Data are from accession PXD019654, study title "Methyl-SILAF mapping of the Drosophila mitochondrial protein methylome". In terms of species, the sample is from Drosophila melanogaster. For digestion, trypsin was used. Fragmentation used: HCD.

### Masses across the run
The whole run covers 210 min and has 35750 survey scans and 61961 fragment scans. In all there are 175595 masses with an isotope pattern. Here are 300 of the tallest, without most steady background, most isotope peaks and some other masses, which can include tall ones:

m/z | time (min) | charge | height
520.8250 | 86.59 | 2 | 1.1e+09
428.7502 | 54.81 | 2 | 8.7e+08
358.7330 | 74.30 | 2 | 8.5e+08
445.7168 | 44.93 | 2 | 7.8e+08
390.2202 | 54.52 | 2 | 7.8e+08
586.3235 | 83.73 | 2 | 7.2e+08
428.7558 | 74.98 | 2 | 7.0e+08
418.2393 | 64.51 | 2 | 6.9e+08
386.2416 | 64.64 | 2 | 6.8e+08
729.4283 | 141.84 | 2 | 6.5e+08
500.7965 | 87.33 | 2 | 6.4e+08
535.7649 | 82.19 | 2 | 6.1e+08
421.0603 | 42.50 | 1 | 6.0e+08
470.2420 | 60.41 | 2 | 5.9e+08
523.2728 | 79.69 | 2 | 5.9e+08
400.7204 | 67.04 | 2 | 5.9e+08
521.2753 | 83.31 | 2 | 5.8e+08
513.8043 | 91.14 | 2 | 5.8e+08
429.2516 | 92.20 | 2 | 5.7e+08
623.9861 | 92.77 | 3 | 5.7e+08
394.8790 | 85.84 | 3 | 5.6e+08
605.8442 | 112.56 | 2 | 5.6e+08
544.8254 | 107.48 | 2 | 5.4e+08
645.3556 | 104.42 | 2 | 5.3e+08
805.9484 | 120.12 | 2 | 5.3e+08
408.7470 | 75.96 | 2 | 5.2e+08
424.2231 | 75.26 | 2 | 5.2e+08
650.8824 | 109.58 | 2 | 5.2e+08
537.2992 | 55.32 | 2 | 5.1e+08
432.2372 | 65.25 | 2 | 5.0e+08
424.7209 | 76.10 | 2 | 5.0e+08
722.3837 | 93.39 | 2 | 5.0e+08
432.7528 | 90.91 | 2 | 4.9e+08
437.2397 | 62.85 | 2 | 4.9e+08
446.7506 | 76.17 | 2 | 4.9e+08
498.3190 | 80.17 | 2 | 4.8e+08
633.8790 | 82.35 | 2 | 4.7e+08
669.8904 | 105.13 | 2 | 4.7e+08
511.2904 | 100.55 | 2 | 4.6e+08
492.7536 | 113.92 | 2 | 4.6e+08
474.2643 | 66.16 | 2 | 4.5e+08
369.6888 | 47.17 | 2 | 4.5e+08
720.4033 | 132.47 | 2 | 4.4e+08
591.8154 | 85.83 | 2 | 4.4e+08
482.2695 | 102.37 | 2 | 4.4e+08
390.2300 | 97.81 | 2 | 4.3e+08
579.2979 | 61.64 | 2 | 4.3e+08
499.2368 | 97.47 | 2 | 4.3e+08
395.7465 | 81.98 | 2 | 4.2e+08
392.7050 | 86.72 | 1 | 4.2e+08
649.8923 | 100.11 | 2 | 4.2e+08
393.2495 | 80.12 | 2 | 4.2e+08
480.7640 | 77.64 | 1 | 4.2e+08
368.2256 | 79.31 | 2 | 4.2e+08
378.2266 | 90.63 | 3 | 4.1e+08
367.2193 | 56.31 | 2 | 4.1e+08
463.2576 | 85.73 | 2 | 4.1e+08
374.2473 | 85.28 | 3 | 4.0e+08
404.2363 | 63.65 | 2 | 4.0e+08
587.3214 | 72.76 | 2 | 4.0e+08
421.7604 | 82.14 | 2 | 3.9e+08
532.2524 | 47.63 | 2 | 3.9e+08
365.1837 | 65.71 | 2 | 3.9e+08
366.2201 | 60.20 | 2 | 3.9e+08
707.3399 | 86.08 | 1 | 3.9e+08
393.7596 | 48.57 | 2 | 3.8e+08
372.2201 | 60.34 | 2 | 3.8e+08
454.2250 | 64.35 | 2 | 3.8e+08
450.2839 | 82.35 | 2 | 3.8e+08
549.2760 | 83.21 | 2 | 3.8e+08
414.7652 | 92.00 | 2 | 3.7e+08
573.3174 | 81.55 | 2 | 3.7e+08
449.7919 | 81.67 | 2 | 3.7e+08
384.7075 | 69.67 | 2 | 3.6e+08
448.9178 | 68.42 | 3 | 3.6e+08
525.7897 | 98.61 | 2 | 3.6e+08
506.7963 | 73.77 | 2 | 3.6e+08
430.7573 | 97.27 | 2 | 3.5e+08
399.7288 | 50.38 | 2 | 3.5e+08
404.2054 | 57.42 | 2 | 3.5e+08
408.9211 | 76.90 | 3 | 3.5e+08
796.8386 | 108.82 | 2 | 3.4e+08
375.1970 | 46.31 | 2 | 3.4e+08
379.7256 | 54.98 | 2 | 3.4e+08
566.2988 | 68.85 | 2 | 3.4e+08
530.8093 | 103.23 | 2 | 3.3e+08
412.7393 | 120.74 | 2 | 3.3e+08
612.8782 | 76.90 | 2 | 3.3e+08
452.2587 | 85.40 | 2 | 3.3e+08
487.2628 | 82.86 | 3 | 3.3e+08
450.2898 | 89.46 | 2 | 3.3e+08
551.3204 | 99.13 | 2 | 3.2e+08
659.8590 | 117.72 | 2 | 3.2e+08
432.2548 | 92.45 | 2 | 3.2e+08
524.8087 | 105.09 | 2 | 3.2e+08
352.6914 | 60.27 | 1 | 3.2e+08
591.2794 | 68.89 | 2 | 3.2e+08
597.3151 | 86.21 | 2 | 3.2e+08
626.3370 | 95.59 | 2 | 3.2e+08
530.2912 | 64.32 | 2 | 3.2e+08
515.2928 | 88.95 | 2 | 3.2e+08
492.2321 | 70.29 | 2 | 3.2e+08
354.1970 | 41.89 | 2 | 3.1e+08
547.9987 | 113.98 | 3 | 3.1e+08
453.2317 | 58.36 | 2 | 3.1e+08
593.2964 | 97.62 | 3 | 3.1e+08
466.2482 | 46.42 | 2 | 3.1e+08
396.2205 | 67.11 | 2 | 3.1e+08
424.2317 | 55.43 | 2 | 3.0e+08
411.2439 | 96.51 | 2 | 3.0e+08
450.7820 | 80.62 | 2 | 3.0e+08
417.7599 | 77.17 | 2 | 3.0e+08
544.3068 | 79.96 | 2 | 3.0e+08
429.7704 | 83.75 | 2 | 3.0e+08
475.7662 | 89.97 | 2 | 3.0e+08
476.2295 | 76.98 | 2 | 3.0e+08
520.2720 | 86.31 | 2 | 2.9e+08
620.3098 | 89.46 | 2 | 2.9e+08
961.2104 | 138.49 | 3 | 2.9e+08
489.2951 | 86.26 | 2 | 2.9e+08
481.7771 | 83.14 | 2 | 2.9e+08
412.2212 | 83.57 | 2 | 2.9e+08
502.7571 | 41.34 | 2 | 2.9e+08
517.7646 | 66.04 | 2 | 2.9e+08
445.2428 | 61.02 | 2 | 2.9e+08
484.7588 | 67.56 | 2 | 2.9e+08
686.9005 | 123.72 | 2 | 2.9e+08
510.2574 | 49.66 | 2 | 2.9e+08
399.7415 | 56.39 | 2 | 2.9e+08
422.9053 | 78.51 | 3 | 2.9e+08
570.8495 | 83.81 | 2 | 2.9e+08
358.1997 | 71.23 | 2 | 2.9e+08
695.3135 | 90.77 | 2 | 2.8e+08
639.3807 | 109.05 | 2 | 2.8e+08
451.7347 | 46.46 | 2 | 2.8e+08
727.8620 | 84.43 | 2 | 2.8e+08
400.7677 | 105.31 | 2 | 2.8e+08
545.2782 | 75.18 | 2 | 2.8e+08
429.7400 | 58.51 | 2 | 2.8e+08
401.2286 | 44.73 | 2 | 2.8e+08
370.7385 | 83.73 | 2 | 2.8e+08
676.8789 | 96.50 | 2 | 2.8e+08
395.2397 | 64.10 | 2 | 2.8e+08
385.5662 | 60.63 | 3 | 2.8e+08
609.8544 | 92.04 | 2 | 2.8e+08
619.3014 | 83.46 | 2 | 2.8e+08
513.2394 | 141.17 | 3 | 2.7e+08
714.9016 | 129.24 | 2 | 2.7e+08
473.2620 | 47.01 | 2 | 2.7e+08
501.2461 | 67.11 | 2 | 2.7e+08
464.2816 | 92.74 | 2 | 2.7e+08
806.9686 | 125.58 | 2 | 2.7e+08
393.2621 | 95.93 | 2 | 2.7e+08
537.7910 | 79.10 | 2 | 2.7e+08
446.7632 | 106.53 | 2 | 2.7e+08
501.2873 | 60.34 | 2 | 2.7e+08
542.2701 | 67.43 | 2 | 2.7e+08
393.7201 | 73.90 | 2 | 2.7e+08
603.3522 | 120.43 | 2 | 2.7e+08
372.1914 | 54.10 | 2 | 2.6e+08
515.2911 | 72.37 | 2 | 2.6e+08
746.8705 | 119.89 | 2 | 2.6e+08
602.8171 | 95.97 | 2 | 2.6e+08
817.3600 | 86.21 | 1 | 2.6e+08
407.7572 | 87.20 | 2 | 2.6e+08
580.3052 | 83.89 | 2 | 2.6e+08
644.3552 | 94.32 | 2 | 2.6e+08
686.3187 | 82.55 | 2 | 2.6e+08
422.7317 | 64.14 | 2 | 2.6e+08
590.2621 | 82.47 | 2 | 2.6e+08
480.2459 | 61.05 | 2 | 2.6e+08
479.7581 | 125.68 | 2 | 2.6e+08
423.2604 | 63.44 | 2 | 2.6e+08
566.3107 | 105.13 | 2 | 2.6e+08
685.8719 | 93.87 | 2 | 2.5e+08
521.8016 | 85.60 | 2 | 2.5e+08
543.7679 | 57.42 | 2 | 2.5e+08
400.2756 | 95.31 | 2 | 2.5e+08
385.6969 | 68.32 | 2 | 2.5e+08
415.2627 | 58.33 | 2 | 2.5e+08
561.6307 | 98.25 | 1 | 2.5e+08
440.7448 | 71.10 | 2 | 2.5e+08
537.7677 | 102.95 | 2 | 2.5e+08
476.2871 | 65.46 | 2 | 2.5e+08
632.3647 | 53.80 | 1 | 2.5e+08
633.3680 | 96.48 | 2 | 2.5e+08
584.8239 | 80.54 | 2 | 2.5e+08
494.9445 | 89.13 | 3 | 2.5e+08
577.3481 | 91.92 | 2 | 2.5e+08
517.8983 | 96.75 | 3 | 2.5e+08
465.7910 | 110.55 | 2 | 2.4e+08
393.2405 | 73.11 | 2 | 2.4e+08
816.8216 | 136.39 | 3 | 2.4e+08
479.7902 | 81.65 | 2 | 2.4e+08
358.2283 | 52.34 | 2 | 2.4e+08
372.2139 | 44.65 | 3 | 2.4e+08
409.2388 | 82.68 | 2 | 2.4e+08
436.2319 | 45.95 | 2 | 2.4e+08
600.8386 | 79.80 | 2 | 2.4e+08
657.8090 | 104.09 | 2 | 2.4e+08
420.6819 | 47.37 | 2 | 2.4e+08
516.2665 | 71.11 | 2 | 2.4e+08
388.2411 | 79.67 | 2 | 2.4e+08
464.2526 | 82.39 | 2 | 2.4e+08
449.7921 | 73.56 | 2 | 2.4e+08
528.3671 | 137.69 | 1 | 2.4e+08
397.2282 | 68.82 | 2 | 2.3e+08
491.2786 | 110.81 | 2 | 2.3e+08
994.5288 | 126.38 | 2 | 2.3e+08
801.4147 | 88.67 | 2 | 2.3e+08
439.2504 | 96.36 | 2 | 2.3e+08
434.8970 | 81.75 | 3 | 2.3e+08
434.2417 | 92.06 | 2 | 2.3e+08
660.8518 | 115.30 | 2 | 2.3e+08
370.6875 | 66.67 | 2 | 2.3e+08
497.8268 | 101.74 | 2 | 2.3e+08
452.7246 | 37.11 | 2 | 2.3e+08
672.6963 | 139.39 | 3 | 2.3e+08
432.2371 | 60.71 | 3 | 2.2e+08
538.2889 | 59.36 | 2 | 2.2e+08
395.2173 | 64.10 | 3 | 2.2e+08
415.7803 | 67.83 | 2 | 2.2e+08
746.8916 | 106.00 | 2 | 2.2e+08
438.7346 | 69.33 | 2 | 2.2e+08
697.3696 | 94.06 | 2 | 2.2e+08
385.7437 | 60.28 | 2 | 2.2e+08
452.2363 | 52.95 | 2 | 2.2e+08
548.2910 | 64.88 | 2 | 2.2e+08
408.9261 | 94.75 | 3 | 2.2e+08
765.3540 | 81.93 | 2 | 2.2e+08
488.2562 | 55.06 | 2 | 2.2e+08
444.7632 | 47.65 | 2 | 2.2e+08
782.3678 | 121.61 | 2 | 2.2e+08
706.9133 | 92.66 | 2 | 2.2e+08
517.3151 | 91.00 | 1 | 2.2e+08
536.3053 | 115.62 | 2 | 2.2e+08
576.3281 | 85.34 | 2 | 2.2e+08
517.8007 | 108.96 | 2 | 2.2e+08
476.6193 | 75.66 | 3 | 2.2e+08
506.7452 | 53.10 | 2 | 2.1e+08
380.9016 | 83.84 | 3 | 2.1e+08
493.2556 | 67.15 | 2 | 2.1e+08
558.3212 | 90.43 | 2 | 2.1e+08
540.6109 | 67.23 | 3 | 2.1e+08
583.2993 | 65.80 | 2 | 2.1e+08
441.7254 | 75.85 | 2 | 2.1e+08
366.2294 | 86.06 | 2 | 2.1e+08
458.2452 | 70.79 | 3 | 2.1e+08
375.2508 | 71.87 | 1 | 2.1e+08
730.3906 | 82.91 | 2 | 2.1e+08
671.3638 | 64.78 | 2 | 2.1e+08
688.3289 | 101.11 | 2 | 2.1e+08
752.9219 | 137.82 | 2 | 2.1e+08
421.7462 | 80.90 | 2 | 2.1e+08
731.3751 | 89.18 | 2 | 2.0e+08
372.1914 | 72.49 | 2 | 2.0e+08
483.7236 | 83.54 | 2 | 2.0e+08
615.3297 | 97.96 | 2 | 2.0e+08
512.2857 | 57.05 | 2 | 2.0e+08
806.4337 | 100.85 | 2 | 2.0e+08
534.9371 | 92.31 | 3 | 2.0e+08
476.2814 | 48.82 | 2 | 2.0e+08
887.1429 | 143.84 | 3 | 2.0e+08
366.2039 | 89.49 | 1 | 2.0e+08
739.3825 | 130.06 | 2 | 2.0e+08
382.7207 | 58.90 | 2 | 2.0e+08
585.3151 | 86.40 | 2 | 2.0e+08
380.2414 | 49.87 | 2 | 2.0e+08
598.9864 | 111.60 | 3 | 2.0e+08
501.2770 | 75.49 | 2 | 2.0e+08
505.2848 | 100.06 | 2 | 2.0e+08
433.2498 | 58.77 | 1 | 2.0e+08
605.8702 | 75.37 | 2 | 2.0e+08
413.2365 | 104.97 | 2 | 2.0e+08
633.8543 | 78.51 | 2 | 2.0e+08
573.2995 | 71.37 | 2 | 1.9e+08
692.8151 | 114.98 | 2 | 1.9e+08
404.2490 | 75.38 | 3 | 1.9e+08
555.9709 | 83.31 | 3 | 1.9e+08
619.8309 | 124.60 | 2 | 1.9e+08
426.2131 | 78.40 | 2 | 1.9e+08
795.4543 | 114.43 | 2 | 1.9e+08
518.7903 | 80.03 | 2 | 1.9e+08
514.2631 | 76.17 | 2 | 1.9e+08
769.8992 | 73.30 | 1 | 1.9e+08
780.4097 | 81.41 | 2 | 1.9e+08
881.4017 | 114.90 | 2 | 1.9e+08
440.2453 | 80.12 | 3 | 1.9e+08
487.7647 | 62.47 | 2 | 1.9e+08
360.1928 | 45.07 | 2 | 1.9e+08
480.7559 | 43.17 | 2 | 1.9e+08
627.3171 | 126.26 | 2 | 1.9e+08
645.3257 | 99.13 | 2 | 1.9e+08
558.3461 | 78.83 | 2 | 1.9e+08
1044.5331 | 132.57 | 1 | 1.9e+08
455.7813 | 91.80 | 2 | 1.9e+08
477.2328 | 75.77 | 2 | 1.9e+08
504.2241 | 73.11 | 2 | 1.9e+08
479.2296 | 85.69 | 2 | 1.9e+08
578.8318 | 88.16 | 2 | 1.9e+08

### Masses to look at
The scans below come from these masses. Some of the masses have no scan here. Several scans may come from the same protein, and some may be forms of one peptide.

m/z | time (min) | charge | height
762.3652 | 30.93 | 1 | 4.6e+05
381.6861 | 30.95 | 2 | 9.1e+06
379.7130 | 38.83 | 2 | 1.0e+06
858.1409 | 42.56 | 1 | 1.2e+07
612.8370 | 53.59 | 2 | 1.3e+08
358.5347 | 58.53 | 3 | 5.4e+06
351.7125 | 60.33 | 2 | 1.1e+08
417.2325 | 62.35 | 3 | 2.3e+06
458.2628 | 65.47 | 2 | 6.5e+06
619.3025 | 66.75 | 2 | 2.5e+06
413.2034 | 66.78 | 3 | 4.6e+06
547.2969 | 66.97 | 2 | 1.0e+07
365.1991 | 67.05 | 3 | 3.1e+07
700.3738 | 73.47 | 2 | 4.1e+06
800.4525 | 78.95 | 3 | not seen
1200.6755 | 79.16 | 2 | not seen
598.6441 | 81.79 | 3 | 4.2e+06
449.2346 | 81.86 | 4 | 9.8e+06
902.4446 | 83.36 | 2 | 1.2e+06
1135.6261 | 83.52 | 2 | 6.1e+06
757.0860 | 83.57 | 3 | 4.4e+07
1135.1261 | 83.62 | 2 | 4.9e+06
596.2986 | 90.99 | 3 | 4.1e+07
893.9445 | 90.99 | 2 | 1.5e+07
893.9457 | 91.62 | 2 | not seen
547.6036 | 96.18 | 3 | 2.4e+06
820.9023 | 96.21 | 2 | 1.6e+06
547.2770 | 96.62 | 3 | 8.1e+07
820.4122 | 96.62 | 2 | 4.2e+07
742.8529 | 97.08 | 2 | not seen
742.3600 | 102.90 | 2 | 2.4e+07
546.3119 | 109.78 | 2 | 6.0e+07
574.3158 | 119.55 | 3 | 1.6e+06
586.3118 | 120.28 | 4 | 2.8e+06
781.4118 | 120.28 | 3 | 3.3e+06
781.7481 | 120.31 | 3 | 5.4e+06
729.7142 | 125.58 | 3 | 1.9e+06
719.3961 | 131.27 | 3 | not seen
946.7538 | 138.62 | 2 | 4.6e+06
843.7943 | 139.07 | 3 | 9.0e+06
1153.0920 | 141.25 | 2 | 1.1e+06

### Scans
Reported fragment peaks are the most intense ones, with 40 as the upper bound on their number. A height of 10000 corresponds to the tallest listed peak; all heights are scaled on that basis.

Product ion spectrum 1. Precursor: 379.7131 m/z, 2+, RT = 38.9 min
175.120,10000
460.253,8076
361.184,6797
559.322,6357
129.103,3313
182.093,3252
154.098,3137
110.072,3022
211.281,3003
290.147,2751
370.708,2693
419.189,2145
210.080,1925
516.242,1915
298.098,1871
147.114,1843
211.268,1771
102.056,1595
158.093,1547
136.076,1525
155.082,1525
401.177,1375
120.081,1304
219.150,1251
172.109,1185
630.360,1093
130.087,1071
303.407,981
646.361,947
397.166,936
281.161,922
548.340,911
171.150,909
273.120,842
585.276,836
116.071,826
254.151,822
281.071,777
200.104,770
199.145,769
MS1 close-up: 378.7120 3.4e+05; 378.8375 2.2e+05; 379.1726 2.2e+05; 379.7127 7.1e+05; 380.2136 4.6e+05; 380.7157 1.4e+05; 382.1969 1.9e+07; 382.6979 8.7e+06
Annotated peaks:
175.12: y(1) +R
290.15: y(2) +D
361.18: y(3) +A
460.25: y(4) +V
559.32: y(5) +V
630.36: y(6) +A
200.10: b(2) +QA
158.09: y(1)-NH3
273.12: y(2)-NH3
182.09: b(2)-H2O
281.16: b(3)-H2O
172.11: a(2)
370.71: p-H2O^2+
171.15: internal-VV-CO
199.15: internal-VV
Putative peptide: QAVVADR (confident)
Source protein: RutC family protein UK114 (UK114, Q9V3W0)

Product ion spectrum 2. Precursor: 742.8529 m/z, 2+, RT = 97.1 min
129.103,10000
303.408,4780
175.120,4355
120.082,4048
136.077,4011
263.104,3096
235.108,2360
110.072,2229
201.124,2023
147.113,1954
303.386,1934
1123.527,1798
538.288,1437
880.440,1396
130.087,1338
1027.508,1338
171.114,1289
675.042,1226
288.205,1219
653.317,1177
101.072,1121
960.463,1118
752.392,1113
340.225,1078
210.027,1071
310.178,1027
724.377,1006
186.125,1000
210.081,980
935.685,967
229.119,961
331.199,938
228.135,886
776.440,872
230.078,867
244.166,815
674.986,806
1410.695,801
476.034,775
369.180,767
Annotated peaks:
147.11: y(1) +K
310.18: y(2) +Y
538.29: y(4) +EV
653.32: y(5) +N[Deamidated]
752.39: y(6) +V
880.44: y(8) +GA
1027.51: y(9) +F
229.12: b(2) +DL
129.10: y(1)-H2O
130.09: y(1)-NH3
201.12: a(2)
228.14: internal-GAV
120.08: Imm-F
136.08: Imm-Y
Putative peptide: DLNDFGAVN[Deamidated]EVYK (confident)
Source protein: RutC family protein UK114 (UK114, Q9V3W0)

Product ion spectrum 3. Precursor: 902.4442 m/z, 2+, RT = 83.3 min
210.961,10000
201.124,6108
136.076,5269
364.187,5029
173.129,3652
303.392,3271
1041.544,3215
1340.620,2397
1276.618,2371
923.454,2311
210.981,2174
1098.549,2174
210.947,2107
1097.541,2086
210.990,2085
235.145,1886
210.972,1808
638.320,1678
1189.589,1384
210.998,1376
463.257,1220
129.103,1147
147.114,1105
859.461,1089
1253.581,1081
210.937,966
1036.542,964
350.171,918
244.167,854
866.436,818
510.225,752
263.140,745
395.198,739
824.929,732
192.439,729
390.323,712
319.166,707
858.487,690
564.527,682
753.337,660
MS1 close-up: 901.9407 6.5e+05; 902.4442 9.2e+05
Annotated peaks:
147.11: y(1) +K
395.20: y(3) +TM[Oxidation]
510.23: y(4) +D
638.32: y(5) +K
866.44: y(7) +LD
923.45: y(8) +G
1036.54: y(9) +L
1253.58: y(11) +GC[Carbamidomethyl]
1340.62: y(12) +S
201.12: b(2) +TV
364.19: b(3) +Y
463.26: b(4) +V
129.10: y(1)-H2O
859.46: y(8)-CH4SO
1189.59: y(11)-CH4SO
1276.62: b(12)-NH3
173.13: a(2)
235.15: internal-VY-CO
263.14: internal-VY
350.17: internal-YVS
136.08: Imm-Y
Putative peptide: TVYVSGC[Carbamidomethyl]LGLDKDTM[Oxidation]K picked at isotope +1 (confident)
Source protein: RutC family protein UK114 (UK114, Q9V3W0)

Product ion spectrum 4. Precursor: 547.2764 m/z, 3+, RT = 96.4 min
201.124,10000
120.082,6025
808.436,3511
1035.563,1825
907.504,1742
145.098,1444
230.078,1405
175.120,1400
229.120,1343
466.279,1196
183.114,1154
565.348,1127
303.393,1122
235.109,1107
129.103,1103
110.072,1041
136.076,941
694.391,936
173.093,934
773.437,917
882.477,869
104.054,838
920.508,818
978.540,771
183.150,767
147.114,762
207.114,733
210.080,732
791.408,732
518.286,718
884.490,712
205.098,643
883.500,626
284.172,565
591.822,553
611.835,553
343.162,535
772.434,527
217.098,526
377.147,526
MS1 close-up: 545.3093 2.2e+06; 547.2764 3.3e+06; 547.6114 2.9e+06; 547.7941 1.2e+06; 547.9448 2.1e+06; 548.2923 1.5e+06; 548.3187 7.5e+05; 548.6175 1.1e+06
Against scan 2, the neutral mass is about 155.12 Da heavier. Recurring here: that scan's b(2). Shifted by that mass: scan 2's y(5) to 808.44 (y(6) here), y(6) to 907.50 (y(7) here), y(8) to 1035.56 (y(9) here).
Annotated peaks:
175.12: y(1) +R
466.28: y(3) +YK
565.35: y(4) +V
694.39: y(5) +E
808.44: y(6) +N
907.50: y(7) +V
978.54: y(8) +A
1035.56: y(9) +G
518.29: y(9)^2+
591.82: y(10)^2+ +F
229.12: b(2) +DL
343.16: b(3) +N
791.41: y(6)-NH3
201.12: a(2)
205.10: internal-FG
230.08: internal-ND
377.15: internal-NDF
120.08: Imm-F
136.08: Imm-Y
Putative peptide: DLNDFGAVNEVYKR (confident)
Source protein: RutC family protein UK114 (UK114, Q9V3W0)

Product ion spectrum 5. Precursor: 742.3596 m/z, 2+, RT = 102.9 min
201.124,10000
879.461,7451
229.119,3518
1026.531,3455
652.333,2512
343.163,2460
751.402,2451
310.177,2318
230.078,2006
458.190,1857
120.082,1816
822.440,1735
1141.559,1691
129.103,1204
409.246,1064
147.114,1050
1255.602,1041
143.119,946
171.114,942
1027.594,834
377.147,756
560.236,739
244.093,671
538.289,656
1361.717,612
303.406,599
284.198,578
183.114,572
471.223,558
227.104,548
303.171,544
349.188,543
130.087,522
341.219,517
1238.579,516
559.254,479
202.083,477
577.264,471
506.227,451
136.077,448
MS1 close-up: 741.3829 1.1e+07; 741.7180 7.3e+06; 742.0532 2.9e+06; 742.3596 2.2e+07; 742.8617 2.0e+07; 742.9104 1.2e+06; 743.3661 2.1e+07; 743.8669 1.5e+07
Compared with scan 2, this peptide measures about 0.99 Da lighter. Recurring here: scan 2's b(2), y(1), y(2) and y(4). Shifted by that mass: that scan's y(5) to 652.33, y(6) to 751.40, y(8) to 879.46, y(9) to 1026.53.
Annotated peaks:
147.11: y(1) +K
310.18: y(2) +Y
409.25: y(3) +V
538.29: y(4) +E
652.33: y(5) +N
751.40: y(6) +V
822.44: y(7) +A
879.46: y(8) +G
1026.53: y(9) +F
1141.56: y(10) +D
1255.60: y(11) +N
229.12: b(2) +DL
343.16: b(3) +N
458.19: b(4) +D
129.10: y(1)-H2O
130.09: y(1)-NH3
1238.58: y(11)-NH3
201.12: a(2)
143.12: internal-AV-CO
171.11: internal-AV
202.08: internal-ND-CO
230.08: internal-ND
244.09: internal-NE
377.15: internal-NDF
506.23: internal-NEVY
120.08: Imm-F
136.08: Imm-Y
Putative peptide: DLNDFGAVNEVYK (confident)
Source protein: RutC family protein UK114 (UK114, Q9V3W0)

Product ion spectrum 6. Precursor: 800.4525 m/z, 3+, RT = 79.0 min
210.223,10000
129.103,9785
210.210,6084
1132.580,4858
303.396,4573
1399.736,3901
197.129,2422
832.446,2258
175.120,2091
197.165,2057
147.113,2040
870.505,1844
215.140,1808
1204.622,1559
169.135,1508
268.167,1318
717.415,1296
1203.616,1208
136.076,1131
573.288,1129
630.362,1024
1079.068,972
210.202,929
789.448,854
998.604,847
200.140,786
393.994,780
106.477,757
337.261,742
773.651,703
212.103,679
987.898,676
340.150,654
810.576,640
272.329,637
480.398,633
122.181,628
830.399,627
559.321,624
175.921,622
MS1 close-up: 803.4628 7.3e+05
Annotated peaks:
175.12: y(1) +R
559.32: y(5)
630.36: y(6) +A
1132.58: y(10)
1203.62: y(11) +A
1399.74: y(13) +PV
870.51: b(9)
998.60: b(10) +K
337.26: b(3)-H2O
169.14: b(3)-H2O^2+
268.17: internal-PVA
136.08: Imm-Y
1204.62: y(11) isotope
Putative peptide: KLISTANAAKPVAPYNQAVVADR picked at isotope +2 (probable)
Source protein: RutC family protein UK114 (UK114, Q9V3W0)

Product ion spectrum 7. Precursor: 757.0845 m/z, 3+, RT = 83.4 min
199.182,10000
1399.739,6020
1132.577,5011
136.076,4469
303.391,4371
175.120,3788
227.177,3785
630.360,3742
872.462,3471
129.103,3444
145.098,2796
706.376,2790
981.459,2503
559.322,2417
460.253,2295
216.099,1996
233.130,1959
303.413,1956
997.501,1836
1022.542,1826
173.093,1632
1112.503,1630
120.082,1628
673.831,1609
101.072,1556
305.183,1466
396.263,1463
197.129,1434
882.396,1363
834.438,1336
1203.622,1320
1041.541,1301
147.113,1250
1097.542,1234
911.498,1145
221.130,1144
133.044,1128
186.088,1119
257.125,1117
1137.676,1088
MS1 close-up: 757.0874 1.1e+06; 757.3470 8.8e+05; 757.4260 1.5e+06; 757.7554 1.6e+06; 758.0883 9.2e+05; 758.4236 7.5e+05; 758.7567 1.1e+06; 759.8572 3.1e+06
Against scan 1, the neutral mass is about 1510.82 Da heavier. Shared peaks include scan 1's y(1), y(4), y(5) and y(6).
Annotated peaks:
175.12: y(1) +R
460.25: y(4) +VAD
559.32: y(5) +V
630.36: y(6) +A
872.46: y(8) +NQ
1132.58: y(10) +PY
1203.62: y(11) +A
1399.74: y(13) +PV
227.18: b(2) +LI
1137.68: b(12)
199.18: a(2)
145.10: internal-TA-CO
173.09: internal-TA
186.09: internal-AN
197.13: internal-PV
257.13: internal-ANA
396.26: internal-AKPV
101.07: Imm-Q
136.08: Imm-Y
Putative peptide: LISTANAAKPVAPYNQAVVADR (probable)
Source protein: RutC family protein UK114 (UK114, Q9V3W0)

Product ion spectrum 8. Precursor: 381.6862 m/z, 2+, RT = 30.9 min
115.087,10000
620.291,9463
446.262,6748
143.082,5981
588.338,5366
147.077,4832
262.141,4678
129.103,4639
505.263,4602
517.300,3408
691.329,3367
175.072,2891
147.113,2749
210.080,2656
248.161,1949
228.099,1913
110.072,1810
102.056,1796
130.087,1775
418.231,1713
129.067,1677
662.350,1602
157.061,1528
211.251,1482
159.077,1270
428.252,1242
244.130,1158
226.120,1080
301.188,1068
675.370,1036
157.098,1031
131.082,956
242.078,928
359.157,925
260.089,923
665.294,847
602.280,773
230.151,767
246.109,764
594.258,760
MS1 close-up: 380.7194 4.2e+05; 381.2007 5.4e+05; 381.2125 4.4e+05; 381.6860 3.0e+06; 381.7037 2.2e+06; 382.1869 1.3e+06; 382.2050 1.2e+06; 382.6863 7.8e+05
Annotated peaks:
147.11: y(1) +K
262.14: y(2) +D
418.23: y(4) +GV
505.26: y(5) +S
620.29: y(6) +D
691.33: y(7) +A
143.08: b(2) +AA
129.10: y(1)-H2O
130.09: y(1)-NH3
244.13: y(2)-H2O
602.28: y(6)-H2O
115.09: a(2)
157.10: internal-GV
242.08: internal-DSG-H2O
260.09: internal-DSG
359.16: internal-DSGV
Putative peptide: AADSGVDK (confident)
Source protein: RutC family protein UK114 (UK114, Q9V3W0)

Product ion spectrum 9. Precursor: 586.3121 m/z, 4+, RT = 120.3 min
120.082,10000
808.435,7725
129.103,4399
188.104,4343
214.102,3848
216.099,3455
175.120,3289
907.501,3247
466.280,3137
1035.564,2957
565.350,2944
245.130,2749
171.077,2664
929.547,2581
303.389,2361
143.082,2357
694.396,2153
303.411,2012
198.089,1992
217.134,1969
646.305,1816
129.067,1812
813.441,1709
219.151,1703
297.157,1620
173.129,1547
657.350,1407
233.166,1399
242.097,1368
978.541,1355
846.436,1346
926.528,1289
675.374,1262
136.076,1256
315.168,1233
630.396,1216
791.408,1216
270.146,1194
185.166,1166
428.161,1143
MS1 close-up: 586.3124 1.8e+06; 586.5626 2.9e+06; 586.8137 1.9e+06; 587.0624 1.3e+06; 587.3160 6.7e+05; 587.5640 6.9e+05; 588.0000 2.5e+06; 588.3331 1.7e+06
Relative to scan 4, this peptide measures about 702.41 Da heavier. Shared peaks include that scan's y(1), y(3), y(4), y(5), y(6), y(7), y(8) and y(9).
Annotated peaks:
175.12: y(1) +R
466.28: y(3) +YK
565.35: y(4) +V
694.40: y(5) +E
808.44: y(6) +N
270.15: y(6)^3+
907.50: y(7) +V
978.54: y(8) +A
1035.56: y(9) +G
216.10: b(2) +NT
315.17: b(3) +V
791.41: y(6)-NH3
198.09: b(2)-H2O
297.16: b(3)-H2O
188.10: a(2)
129.07: internal-GA
120.08: Imm-F
136.08: Imm-Y
Putative peptide: NTVFLKDLNDFGAVNEVYKR (confident)
Source protein: RutC family protein UK114 (UK114, Q9V3W0)

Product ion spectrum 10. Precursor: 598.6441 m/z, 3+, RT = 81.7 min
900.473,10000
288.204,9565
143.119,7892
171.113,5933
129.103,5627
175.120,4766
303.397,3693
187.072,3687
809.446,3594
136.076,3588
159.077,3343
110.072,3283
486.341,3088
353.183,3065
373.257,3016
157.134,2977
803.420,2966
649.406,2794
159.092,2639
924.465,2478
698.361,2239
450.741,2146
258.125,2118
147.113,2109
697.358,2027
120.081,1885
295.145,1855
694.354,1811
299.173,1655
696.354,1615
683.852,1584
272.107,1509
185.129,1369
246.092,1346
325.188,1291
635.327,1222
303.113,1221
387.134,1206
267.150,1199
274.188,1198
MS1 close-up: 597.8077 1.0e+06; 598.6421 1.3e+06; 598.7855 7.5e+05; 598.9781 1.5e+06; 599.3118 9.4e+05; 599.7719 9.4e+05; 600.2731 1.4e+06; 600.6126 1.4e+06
Annotated peaks:
175.12: y(1) +R
635.33: y(5)
803.42: y(7) +PA
900.47: y(8) +P
450.74: y(8)^2+
683.85: y(12)^2+
171.11: b(2) +AV
143.12: a(2)
110.07: Imm-H
159.09: Imm-W
Putative peptide: AVAWLESHPPAPEHPR (probable)
Source protein: Larval cuticle protein 1 (Lcp1, P02839) (or a close relative)

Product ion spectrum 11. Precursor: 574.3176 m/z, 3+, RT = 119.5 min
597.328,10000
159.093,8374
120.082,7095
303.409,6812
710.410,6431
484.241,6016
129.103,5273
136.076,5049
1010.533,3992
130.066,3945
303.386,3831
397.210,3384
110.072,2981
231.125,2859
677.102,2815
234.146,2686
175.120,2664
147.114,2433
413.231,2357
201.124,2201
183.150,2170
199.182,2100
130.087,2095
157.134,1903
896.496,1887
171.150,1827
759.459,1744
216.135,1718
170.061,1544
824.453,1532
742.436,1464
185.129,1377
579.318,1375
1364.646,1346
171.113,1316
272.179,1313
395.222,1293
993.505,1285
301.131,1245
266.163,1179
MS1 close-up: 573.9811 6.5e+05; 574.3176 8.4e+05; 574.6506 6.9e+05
Annotated peaks: nothing assigned
Putative peptide: unidentified

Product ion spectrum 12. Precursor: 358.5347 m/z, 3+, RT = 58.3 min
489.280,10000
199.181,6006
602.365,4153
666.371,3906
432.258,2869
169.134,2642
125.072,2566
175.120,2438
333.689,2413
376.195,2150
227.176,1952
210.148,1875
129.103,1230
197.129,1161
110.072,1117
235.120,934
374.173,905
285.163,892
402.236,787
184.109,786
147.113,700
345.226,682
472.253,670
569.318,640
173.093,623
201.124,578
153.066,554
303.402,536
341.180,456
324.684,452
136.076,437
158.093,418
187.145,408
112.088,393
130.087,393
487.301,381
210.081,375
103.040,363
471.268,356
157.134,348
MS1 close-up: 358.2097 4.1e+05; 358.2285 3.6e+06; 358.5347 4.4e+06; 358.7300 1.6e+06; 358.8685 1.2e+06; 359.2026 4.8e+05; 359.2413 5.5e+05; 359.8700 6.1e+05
Annotated peaks:
175.12: y(1) +R
345.23: y(3) +LG
432.26: y(4) +S
569.32: y(5) +H
285.16: y(5)^2+
666.37: y(6) +P
333.69: y(6)^2+
158.09: y(1)-NH3
324.68: y(6)-H2O^2+
471.27: y(9)-H2O^2+
184.11: a(2)
110.07: Imm-H
112.09: Imm-R-NH3
Putative peptide: NPPVPHSLGR (confident)
Source protein: Larval cuticle protein 1 (Lcp1, P02839)

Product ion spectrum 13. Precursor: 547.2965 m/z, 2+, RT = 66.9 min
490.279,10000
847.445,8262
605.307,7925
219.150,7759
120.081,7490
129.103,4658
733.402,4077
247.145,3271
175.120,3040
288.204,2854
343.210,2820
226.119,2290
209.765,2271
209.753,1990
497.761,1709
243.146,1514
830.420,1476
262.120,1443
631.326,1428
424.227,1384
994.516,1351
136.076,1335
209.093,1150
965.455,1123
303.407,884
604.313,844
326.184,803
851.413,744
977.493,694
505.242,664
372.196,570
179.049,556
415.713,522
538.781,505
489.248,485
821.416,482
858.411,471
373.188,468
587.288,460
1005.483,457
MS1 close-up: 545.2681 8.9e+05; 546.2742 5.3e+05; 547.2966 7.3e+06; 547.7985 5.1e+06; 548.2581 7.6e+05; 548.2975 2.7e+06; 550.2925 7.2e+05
Annotated peaks:
175.12: y(1) +R
343.21: y(3) +PA
490.28: y(4) +F
605.31: y(5) +D
733.40: y(6) +K
847.45: y(7) +N
424.23: y(7)^2+
994.52: y(8) +F
497.76: y(8)^2+
247.15: b(2) +VF
604.31: b(5) +NKD
326.18: y(3)-NH3
977.49: y(8)-NH3
489.25: y(8)-NH3^2+
587.29: b(5)-NH3
830.42: b(7)-H2O
415.71: b(7)-H2O^2+
219.15: a(2)
538.78: p-NH3^2+
243.15: internal-NK
262.12: internal-FN
505.24: internal-FNKD
120.08: Imm-F
Putative peptide: VFNKDFPAR (confident)
Source protein: RutC family protein UK114 (UK114, Q9V3W0)

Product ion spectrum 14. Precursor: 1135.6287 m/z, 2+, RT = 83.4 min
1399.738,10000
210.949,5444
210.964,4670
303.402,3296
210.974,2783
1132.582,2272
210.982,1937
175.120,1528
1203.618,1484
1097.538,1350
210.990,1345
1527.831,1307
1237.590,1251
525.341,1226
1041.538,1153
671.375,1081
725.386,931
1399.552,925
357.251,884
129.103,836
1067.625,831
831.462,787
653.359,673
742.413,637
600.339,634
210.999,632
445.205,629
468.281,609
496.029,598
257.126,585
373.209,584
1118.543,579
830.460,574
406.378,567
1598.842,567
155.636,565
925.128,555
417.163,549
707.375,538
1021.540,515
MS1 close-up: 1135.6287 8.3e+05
Annotated peaks:
175.12: y(1) +R
1132.58: y(10)
1203.62: y(11) +A
1399.74: y(13) +PV
1527.83: y(14) +K
600.34: b(6)
671.38: b(7) +A
742.41: b(8) +A
468.28: b(5)-H2O
653.36: b(7)-H2O
725.39: b(8)-NH3
257.13: internal-ANA
373.21: internal-ISTA
Putative peptide: LISTANAAKPVAPYNQAVVADR picked at isotope +1 (probable)
Source protein: RutC family protein UK114 (UK114, Q9V3W0)

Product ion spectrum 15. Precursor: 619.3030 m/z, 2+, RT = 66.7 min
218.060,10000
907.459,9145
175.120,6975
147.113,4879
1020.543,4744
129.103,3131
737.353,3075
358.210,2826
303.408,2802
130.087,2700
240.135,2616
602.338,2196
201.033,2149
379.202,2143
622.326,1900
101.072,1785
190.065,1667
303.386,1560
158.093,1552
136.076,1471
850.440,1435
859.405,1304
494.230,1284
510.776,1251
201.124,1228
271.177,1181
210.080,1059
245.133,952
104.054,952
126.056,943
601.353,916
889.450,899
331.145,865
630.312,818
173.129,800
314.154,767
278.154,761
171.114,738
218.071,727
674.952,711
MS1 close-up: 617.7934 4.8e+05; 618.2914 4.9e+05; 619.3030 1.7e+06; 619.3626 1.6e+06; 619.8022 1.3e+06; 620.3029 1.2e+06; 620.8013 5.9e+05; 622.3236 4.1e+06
Annotated peaks:
147.11: y(1) +K
278.15: y(2) +M
379.20: y(3) +T
494.23: y(4) +D
622.33: y(5) +K
737.35: y(6) +D
850.44: y(7) +L
907.46: y(8) +G
1020.54: y(9) +L
510.78: y(9)^2+
218.06: b(2) +GC[Carbamidomethyl]
331.15: b(3) +L
859.41: b(8)
129.10: y(1)-H2O
130.09: y(1)-NH3
889.45: y(8)-H2O
190.07: a(2)
171.11: internal-LG
104.05: Imm-M
Putative peptide: GC[Carbamidomethyl]LGLDKDTMK (confident)
Source protein: RutC family protein UK114 (UK114, Q9V3W0)

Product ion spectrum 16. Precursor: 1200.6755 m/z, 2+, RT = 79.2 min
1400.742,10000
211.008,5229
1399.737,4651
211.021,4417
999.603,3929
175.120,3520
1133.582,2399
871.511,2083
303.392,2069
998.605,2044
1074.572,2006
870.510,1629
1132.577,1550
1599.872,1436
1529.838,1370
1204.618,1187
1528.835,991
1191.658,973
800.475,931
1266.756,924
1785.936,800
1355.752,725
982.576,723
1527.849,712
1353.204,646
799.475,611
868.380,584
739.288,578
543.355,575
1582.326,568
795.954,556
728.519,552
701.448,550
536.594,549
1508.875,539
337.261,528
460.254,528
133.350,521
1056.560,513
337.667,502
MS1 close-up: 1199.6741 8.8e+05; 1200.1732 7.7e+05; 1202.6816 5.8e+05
Annotated peaks:
175.12: y(1) +R
460.25: y(4) +VAD
1132.58: y(10)
1399.74: y(13) +PVA
1527.85: y(14) +K
543.36: b(5)
799.48: b(8) +ANA
870.51: b(9) +A
998.61: b(10) +K
337.26: b(3)-H2O
1508.88: b(15)-NH3
800.48: b(8) isotope
871.51: b(9) isotope
999.60: b(10) isotope
1133.58: y(10) isotope
1400.74: y(13) isotope
Putative peptide: KLISTANAAKPVAPYNQAVVADR picked at isotope +3 (likely) or KLISTANAAKPVAPYN[Deamidated]QAVVADR picked at isotope +2 (unlikely)
A deamidated peptide is hard to tell from a heavier isotope of the unmodified one.
Source protein: RutC family protein UK114 (UK114, Q9V3W0)

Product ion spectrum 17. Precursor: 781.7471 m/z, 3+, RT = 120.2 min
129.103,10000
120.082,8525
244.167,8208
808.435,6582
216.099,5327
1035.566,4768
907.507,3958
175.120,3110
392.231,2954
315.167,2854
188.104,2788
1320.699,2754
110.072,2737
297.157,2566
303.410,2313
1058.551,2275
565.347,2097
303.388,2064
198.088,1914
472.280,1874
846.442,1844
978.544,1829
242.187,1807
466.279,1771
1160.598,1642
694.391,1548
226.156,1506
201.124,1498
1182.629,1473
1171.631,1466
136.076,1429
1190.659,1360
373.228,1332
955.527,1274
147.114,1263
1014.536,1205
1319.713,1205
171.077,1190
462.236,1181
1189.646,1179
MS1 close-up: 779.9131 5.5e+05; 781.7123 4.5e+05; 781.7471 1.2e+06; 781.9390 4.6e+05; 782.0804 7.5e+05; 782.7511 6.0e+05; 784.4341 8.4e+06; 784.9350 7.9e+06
Annotated peaks:
175.12: y(1) +R
466.28: y(3) +YK
565.35: y(4) +V
694.39: y(5) +E
808.44: y(6) +N
907.51: y(7) +V
978.54: y(8) +A
1035.57: y(9) +G
1182.63: y(10) +F
1014.54: y(17)^2+
216.10: b(2) +NT
315.17: b(3) +V
462.24: b(4) +F
1160.60: b(10)
198.09: b(2)-H2O
297.16: b(3)-H2O
188.10: a(2)
201.12: internal-TV
242.19: internal-LK
120.08: Imm-F
136.08: Imm-Y
Putative peptide: NTVFLKDLNDFGAVNEVYKR picked at isotope +1 (confident)
Source protein: RutC family protein UK114 (UK114, Q9V3W0)

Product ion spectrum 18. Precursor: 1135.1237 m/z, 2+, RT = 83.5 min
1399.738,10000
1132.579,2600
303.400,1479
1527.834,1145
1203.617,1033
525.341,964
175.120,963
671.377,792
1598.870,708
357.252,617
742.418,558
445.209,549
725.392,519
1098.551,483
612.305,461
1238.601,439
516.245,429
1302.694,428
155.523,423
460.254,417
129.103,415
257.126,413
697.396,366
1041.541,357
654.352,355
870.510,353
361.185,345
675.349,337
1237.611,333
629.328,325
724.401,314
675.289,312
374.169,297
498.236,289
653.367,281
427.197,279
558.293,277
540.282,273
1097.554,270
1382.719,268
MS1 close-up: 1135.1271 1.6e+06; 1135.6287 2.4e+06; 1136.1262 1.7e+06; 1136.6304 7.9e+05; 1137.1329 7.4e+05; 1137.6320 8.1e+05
Same neutral mass as scan 7, at another charge and at about the same time. The peaks in common include scan 7's y(1), y(4), y(10), y(11) and y(13).
Annotated peaks:
175.12: y(1) +R
361.19: y(3) +AD
460.25: y(4) +V
1132.58: y(10)
1203.62: y(11) +A
1302.69: y(12) +V
1399.74: y(13) +P
1527.83: y(14) +K
1598.87: y(15) +A
671.38: b(7)
742.42: b(8) +A
870.51: b(9) +K
1382.72: y(13)-NH3
653.37: b(7)-H2O
654.35: b(7)-NH3
724.40: b(8)-H2O
725.39: b(8)-NH3
257.13: internal-ANA
374.17: internal-STAN
Putative peptide: LISTANAAKPVAPYNQAVVADR (probable)
Source protein: RutC family protein UK114 (UK114, Q9V3W0)

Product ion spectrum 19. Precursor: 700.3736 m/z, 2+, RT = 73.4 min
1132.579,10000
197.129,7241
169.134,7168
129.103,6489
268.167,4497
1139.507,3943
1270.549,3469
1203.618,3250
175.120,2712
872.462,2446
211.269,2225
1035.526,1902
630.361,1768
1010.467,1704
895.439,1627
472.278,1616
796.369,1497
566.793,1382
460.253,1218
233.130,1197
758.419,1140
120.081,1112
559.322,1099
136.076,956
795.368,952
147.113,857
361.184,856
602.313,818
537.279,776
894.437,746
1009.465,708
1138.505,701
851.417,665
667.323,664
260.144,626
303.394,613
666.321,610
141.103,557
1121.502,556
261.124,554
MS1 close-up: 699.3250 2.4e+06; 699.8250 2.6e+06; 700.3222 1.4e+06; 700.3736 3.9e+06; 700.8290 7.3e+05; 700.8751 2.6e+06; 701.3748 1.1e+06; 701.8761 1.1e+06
Against scan 1, the neutral mass is about 641.32 Da heavier. Recurring here: that scan's y(1), y(3), y(4), y(5) and y(6).
Annotated peaks:
175.12: y(1) +R
361.18: y(3) +AD
460.25: y(4) +V
559.32: y(5) +V
630.36: y(6) +A
758.42: y(7) +Q
872.46: y(8) +N
1035.53: y(9) +Y
1132.58: y(10) +P
566.79: y(10)^2+
1203.62: y(11) +A
602.31: y(11)^2+
197.13: b(2) +PV
268.17: b(3) +A
169.13: a(2)
233.13: internal-PY-CO
261.12: internal-PY
136.08: Imm-Y
Putative peptide: PVAPYNQAVVADR (confident)
Source protein: RutC family protein UK114 (UK114, Q9V3W0)

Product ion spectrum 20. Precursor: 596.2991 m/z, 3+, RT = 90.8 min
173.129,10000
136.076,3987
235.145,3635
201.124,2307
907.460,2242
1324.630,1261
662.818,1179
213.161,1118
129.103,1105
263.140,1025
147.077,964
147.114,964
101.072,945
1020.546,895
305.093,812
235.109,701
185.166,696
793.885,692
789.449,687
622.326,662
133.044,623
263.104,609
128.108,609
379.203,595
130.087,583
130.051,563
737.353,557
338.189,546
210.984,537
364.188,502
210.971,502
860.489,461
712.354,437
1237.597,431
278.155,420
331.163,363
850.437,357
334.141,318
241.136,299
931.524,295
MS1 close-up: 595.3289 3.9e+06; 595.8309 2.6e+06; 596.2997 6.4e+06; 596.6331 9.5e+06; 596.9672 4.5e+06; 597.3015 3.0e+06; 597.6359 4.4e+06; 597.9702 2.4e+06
Compared with scan 15, the neutral mass is about 549.28 Da heavier. Recurring here: that scan's y(1), y(2), y(3), y(5), y(6), y(7), y(8) and y(9).
Annotated peaks:
147.11: y(1) +K
278.16: y(2) +M
379.20: y(3) +T
622.33: y(5) +KD
737.35: y(6) +D
850.44: y(7) +L
907.46: y(8) +G
1020.55: y(9) +L
1237.60: y(11) +GC[Carbamidomethyl]
1324.63: y(12) +S
662.82: y(12)^2+
712.35: y(13)^2+ +V
793.89: y(14)^2+ +Y
201.12: b(2) +TV
364.19: b(3) +Y
129.10: y(1)-H2O
130.09: y(1)-NH3
173.13: a(2)
235.15: internal-VY-CO
263.14: internal-VY
305.09: internal-SGC[Carbamidomethyl]
133.04: Imm-C(cam)
136.08: Imm-Y
Putative peptide: TVYVSGC[Carbamidomethyl]LGLDKDTMK (confident)
Source protein: RutC family protein UK114 (UK114, Q9V3W0)

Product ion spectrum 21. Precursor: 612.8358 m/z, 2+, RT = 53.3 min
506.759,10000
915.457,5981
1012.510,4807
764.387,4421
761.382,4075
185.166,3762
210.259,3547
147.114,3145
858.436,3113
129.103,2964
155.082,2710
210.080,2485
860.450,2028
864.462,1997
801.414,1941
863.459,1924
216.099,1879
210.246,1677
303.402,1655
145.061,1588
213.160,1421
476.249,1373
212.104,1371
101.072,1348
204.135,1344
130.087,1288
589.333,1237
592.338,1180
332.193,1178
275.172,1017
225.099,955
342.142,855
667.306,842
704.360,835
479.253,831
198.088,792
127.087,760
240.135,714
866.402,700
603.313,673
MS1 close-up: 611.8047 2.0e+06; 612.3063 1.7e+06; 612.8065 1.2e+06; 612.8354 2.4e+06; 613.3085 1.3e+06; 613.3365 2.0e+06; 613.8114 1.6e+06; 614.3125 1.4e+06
Annotated peaks:
147.11: y(1) +K
275.17: y(2) +Q
603.31: y(5) +EQA
704.36: y(6) +T
801.41: y(7) +P
858.44: y(8) +G
915.46: y(9) +G
1012.51: y(10) +P
506.76: y(10)^2+
213.16: b(2) +LV
129.10: y(1)-H2O
130.09: y(1)-NH3
185.17: a(2)
127.09: internal-PG-CO
155.08: internal-PG
212.10: internal-PGG
101.07: Imm-Q
Putative peptide: LVPGGPTEQAQK (confident)
Source protein: RutC family protein UK114 (UK114, Q9V3W0)

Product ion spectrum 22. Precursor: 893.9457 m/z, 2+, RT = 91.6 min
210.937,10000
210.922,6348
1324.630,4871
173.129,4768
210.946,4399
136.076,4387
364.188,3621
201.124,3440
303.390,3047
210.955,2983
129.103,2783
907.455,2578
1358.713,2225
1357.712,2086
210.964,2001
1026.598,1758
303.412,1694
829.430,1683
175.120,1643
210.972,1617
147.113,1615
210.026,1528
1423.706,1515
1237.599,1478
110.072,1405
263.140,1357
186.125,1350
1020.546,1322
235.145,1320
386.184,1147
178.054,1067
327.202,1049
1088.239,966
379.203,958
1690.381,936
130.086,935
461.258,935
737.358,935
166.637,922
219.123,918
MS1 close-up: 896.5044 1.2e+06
Same neutral mass as scan 20, in a different charge state. Recurring here: that scan's b(3), y(1), y(3), y(6), y(8), y(9), y(11) and y(12).
Annotated peaks:
147.11: y(1) +K
379.20: y(3) +TM
737.36: y(6) +DKD
907.46: y(8) +GL
1020.55: y(9) +L
1237.60: y(11) +GC[Carbamidomethyl]
1324.63: y(12) +S
1423.71: y(13) +V
201.12: b(2) +TV
364.19: b(3) +Y
129.10: y(1)-H2O
130.09: y(1)-NH3
173.13: a(2)
136.08: Imm-Y
Putative peptide: TVYVSGC[Carbamidomethyl]LGLDKDTMK (confident)
Source protein: RutC family protein UK114 (UK114, Q9V3W0)

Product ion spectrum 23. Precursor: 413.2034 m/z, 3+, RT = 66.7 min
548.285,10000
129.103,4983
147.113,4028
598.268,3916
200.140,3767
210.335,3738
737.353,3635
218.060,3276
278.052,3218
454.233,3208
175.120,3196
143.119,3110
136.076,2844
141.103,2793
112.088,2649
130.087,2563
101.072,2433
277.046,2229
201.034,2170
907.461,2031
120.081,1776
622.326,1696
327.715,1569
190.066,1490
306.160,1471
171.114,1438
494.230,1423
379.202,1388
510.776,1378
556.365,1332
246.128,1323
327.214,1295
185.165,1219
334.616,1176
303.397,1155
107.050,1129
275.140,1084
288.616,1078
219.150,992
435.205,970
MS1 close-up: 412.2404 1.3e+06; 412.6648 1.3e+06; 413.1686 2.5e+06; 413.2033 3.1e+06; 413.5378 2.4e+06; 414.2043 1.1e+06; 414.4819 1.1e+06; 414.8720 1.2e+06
The same neutral mass as scan 15, in a different charge state and at about the same time. Recurring here: scan 15's b(2), y(1), y(3), y(4), y(5), y(6), y(8) and y(9)^2+.
Annotated peaks:
147.11: y(1) +K
379.20: y(3) +TM
494.23: y(4) +D
622.33: y(5) +K
737.35: y(6) +D
907.46: y(8) +GL
454.23: y(8)^2+
510.78: y(9)^2+ +L
218.06: b(2) +GC[Carbamidomethyl]
129.10: y(1)-H2O
130.09: y(1)-NH3
598.27: b(6)-H2O
190.07: a(2)
Putative peptide: GC[Carbamidomethyl]LGLDKDTMK (confident)
Source protein: RutC family protein UK114 (UK114, Q9V3W0)

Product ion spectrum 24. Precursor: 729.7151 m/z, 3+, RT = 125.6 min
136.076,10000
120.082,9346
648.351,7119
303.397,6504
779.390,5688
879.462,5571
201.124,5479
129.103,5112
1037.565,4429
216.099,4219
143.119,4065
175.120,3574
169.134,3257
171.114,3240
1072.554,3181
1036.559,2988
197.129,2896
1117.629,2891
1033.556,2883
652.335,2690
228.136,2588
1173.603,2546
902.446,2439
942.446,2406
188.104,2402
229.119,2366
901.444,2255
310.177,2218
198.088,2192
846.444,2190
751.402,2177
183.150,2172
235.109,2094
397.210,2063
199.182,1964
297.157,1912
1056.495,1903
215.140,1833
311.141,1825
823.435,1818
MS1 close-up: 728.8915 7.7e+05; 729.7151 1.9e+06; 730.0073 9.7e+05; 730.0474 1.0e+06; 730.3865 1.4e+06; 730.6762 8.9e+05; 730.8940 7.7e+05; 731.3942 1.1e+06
Annotated peaks:
310.18: y(2) +YK
652.34: y(5) +NEV
751.40: y(6) +V
879.46: y(8) +GA
216.10: b(2) +NT
129.10: y(1)-H2O
198.09: b(2)-H2O
297.16: b(3)-H2O
188.10: a(2)
228.14: internal-GAV
120.08: Imm-F
136.08: Imm-Y
Putative peptide: NTVFLKDLNDFGAVNEVYK picked at isotope +1 (probable)
Source protein: RutC family protein UK114 (UK114, Q9V3W0)

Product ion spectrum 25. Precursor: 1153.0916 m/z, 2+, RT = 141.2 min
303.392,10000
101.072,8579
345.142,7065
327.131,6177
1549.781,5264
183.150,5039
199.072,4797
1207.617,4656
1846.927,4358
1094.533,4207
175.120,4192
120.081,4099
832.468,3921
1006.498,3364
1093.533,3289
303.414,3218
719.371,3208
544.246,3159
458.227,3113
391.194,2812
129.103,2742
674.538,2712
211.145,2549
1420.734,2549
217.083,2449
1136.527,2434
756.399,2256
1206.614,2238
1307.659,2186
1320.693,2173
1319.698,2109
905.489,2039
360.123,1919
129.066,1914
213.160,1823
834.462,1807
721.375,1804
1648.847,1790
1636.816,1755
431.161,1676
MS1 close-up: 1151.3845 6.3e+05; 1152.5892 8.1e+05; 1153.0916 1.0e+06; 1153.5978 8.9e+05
Annotated peaks:
721.38: y(7)
834.46: y(8) +L
905.49: y(9) +A
1307.66: y(12) +EC[Carbamidomethyl]I
1420.73: y(13) +I
1549.78: y(14) +E
1648.85: y(15) +V
211.15: b(2) +LP
544.25: b(5) +M[Oxidation]DA
756.40: b(7) +LV
129.10: y(1)-H2O
183.15: a(2)
360.12: internal-PM[Oxidation]D
431.16: internal-PM[Oxidation]DA
Putative peptide: LPM[Oxidation]DALVEIEC[Carbamidomethyl]IALTGSVETK (probable)
Source protein: RutC family protein UK114 (UK114, Q9V3W0)

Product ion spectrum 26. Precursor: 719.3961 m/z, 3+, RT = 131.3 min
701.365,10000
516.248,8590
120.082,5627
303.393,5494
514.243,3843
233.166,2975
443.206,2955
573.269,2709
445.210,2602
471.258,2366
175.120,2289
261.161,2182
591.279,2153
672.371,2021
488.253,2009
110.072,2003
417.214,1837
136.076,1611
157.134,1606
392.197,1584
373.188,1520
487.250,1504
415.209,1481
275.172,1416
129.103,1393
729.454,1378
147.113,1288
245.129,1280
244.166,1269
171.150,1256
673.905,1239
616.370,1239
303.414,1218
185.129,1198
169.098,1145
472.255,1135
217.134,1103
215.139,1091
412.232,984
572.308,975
Annotated peaks: nothing assigned
Putative peptide: no reliable match

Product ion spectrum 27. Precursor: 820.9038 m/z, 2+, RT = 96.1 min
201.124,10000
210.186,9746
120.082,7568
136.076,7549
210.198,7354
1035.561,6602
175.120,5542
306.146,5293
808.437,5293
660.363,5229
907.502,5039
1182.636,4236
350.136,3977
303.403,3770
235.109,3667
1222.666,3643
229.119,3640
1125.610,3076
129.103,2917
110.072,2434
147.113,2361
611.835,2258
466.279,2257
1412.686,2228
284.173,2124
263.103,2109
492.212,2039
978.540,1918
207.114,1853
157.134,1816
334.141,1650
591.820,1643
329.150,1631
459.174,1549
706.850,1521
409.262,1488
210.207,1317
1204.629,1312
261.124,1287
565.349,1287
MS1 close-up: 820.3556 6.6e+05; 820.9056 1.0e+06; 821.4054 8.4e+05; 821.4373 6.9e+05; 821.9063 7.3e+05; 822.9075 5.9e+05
Against scan 4, this peptide measures about 0.99 Da heavier. The peaks in common include scan 4's y(1), y(3), y(4), y(6), y(7), y(8), y(9) and y(10)^2+.
Annotated peaks:
175.12: y(1) +R
466.28: y(3) +YK
565.35: y(4) +V
808.44: y(6) +NE
907.50: y(7) +V
978.54: y(8) +A
1035.56: y(9) +G
1182.64: y(10) +F
591.82: y(10)^2+
1412.69: y(12) +N[Deamidated]D
706.85: y(12)^2+
229.12: b(2) +DL
459.17: b(4) +N[Deamidated]D
201.12: a(2)
235.11: internal-DF-CO
263.10: internal-DF
120.08: Imm-F
136.08: Imm-Y
Putative peptide: DLN[Deamidated]DFGAVNEVYKR (probable)
Source protein: RutC family protein UK114 (UK114, Q9V3W0)

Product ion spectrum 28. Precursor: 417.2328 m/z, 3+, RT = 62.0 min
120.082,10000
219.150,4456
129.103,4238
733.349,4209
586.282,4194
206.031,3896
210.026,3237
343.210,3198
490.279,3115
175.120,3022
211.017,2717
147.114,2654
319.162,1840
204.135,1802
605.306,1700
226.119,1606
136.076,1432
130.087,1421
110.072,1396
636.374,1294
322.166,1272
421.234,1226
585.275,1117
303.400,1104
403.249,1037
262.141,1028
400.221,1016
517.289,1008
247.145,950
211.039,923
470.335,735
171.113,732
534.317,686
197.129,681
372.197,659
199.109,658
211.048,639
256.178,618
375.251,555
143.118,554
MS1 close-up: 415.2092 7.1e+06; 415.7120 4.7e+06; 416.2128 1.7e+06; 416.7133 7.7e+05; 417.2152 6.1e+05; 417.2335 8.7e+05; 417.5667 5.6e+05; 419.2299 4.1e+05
Relative to scan 13, this peptide measures about 156.10 Da heavier. Recurring here: that scan's y(1), y(3), y(4) and y(5). Moved by the same mass: that scan's b(2) to 403.25 (b(3) here).
Annotated peaks:
175.12: y(1) +R
343.21: y(3) +PA
490.28: y(4) +F
605.31: y(5) +D
256.18: b(2) +RV
403.25: b(3) +F
517.29: b(4) +N
372.20: b(6)-NH3^2+
375.25: a(3)
120.08: Imm-F
Putative peptide: RVFNKDFPAR (confident)
Source protein: RutC family protein UK114 (UK114, Q9V3W0)

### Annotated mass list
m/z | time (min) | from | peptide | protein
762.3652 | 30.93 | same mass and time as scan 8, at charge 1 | AADSGVDK | UK114
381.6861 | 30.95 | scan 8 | AADSGVDK | UK114
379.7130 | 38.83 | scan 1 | QAVVADR | UK114
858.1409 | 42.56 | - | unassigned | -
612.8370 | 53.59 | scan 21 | LVPGGPTEQAQK | UK114
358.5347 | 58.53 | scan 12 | NPPVPHSLGR | Lcp1
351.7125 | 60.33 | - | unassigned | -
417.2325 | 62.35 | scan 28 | RVFNKDFPAR | UK114
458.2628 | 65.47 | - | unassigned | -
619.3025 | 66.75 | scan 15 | GC[Carbamidomethyl]LGLDKDTMK | UK114
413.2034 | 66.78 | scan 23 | GC[Carbamidomethyl]LGLDKDTMK | UK114
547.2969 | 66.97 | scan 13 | VFNKDFPAR | UK114
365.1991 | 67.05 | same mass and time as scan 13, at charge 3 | VFNKDFPAR | UK114
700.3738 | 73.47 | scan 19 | PVAPYNQAVVADR | UK114
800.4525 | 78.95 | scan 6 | KLISTANAAKPVAPYNQAVVADR picked at isotope +2 | UK114
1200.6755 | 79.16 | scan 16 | KLISTANAAKPVAPYNQAVVADR picked at isotope +3 (uncertain) | UK114
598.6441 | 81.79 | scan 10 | AVAWLESHPPAPEHPR | Lcp1 (or a close relative)
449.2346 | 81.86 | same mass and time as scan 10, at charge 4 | AVAWLESHPPAPEHPR | Lcp1 (or a close relative)
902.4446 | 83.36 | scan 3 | TVYVSGC[Carbamidomethyl]LGLDKDTM[Oxidation]K picked at isotope +1 | UK114
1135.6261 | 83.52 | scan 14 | LISTANAAKPVAPYNQAVVADR picked at isotope +1 | UK114
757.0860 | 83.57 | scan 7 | LISTANAAKPVAPYNQAVVADR | UK114
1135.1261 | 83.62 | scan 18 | LISTANAAKPVAPYNQAVVADR | UK114
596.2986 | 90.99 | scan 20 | TVYVSGC[Carbamidomethyl]LGLDKDTMK | UK114
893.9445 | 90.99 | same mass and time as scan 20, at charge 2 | TVYVSGC[Carbamidomethyl]LGLDKDTMK | UK114
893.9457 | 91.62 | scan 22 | TVYVSGC[Carbamidomethyl]LGLDKDTMK | UK114
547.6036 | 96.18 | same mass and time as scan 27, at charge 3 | DLN[Deamidated]DFGAVNEVYKR | UK114
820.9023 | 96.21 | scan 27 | DLN[Deamidated]DFGAVNEVYKR | UK114
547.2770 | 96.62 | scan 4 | DLNDFGAVNEVYKR | UK114
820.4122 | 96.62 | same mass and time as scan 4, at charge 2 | DLNDFGAVNEVYKR | UK114
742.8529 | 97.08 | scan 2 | DLNDFGAVN[Deamidated]EVYK | UK114
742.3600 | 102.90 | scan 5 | DLNDFGAVNEVYK | UK114
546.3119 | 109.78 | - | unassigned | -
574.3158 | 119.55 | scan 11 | unassigned | -
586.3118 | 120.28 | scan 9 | NTVFLKDLNDFGAVNEVYKR | UK114
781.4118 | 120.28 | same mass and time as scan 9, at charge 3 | NTVFLKDLNDFGAVNEVYKR | UK114
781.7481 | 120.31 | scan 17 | NTVFLKDLNDFGAVNEVYKR picked at isotope +1 | UK114
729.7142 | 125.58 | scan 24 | NTVFLKDLNDFGAVNEVYK picked at isotope +1 | UK114
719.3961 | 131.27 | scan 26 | unassigned | -
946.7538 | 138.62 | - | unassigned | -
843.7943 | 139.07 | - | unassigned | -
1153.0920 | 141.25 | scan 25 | LPM[Oxidation]DALVEIEC[Carbamidomethyl]IALTGSVETK | UK114

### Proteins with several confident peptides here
- Scans 1, 2, 3, 4, 5, 6, 7, 8, 9, 13, 14, 15, 16, 17, 18, 19, 20, 21, 22, 23, 24, 25, 27 and 28: 15 peptides of RutC family protein UK114 (UK114, Q9V3W0). These scans cover residues 7-57, 68-75, 79-107 and 115-135 of its 138 residues.
- Scans 10 and 12: 2 peptides of Larval cuticle protein 1 (Lcp1, P02839). These scans cover residues 17-26 and 113-128 of its 130 residues. 1 of the peptides could also come from a close relative.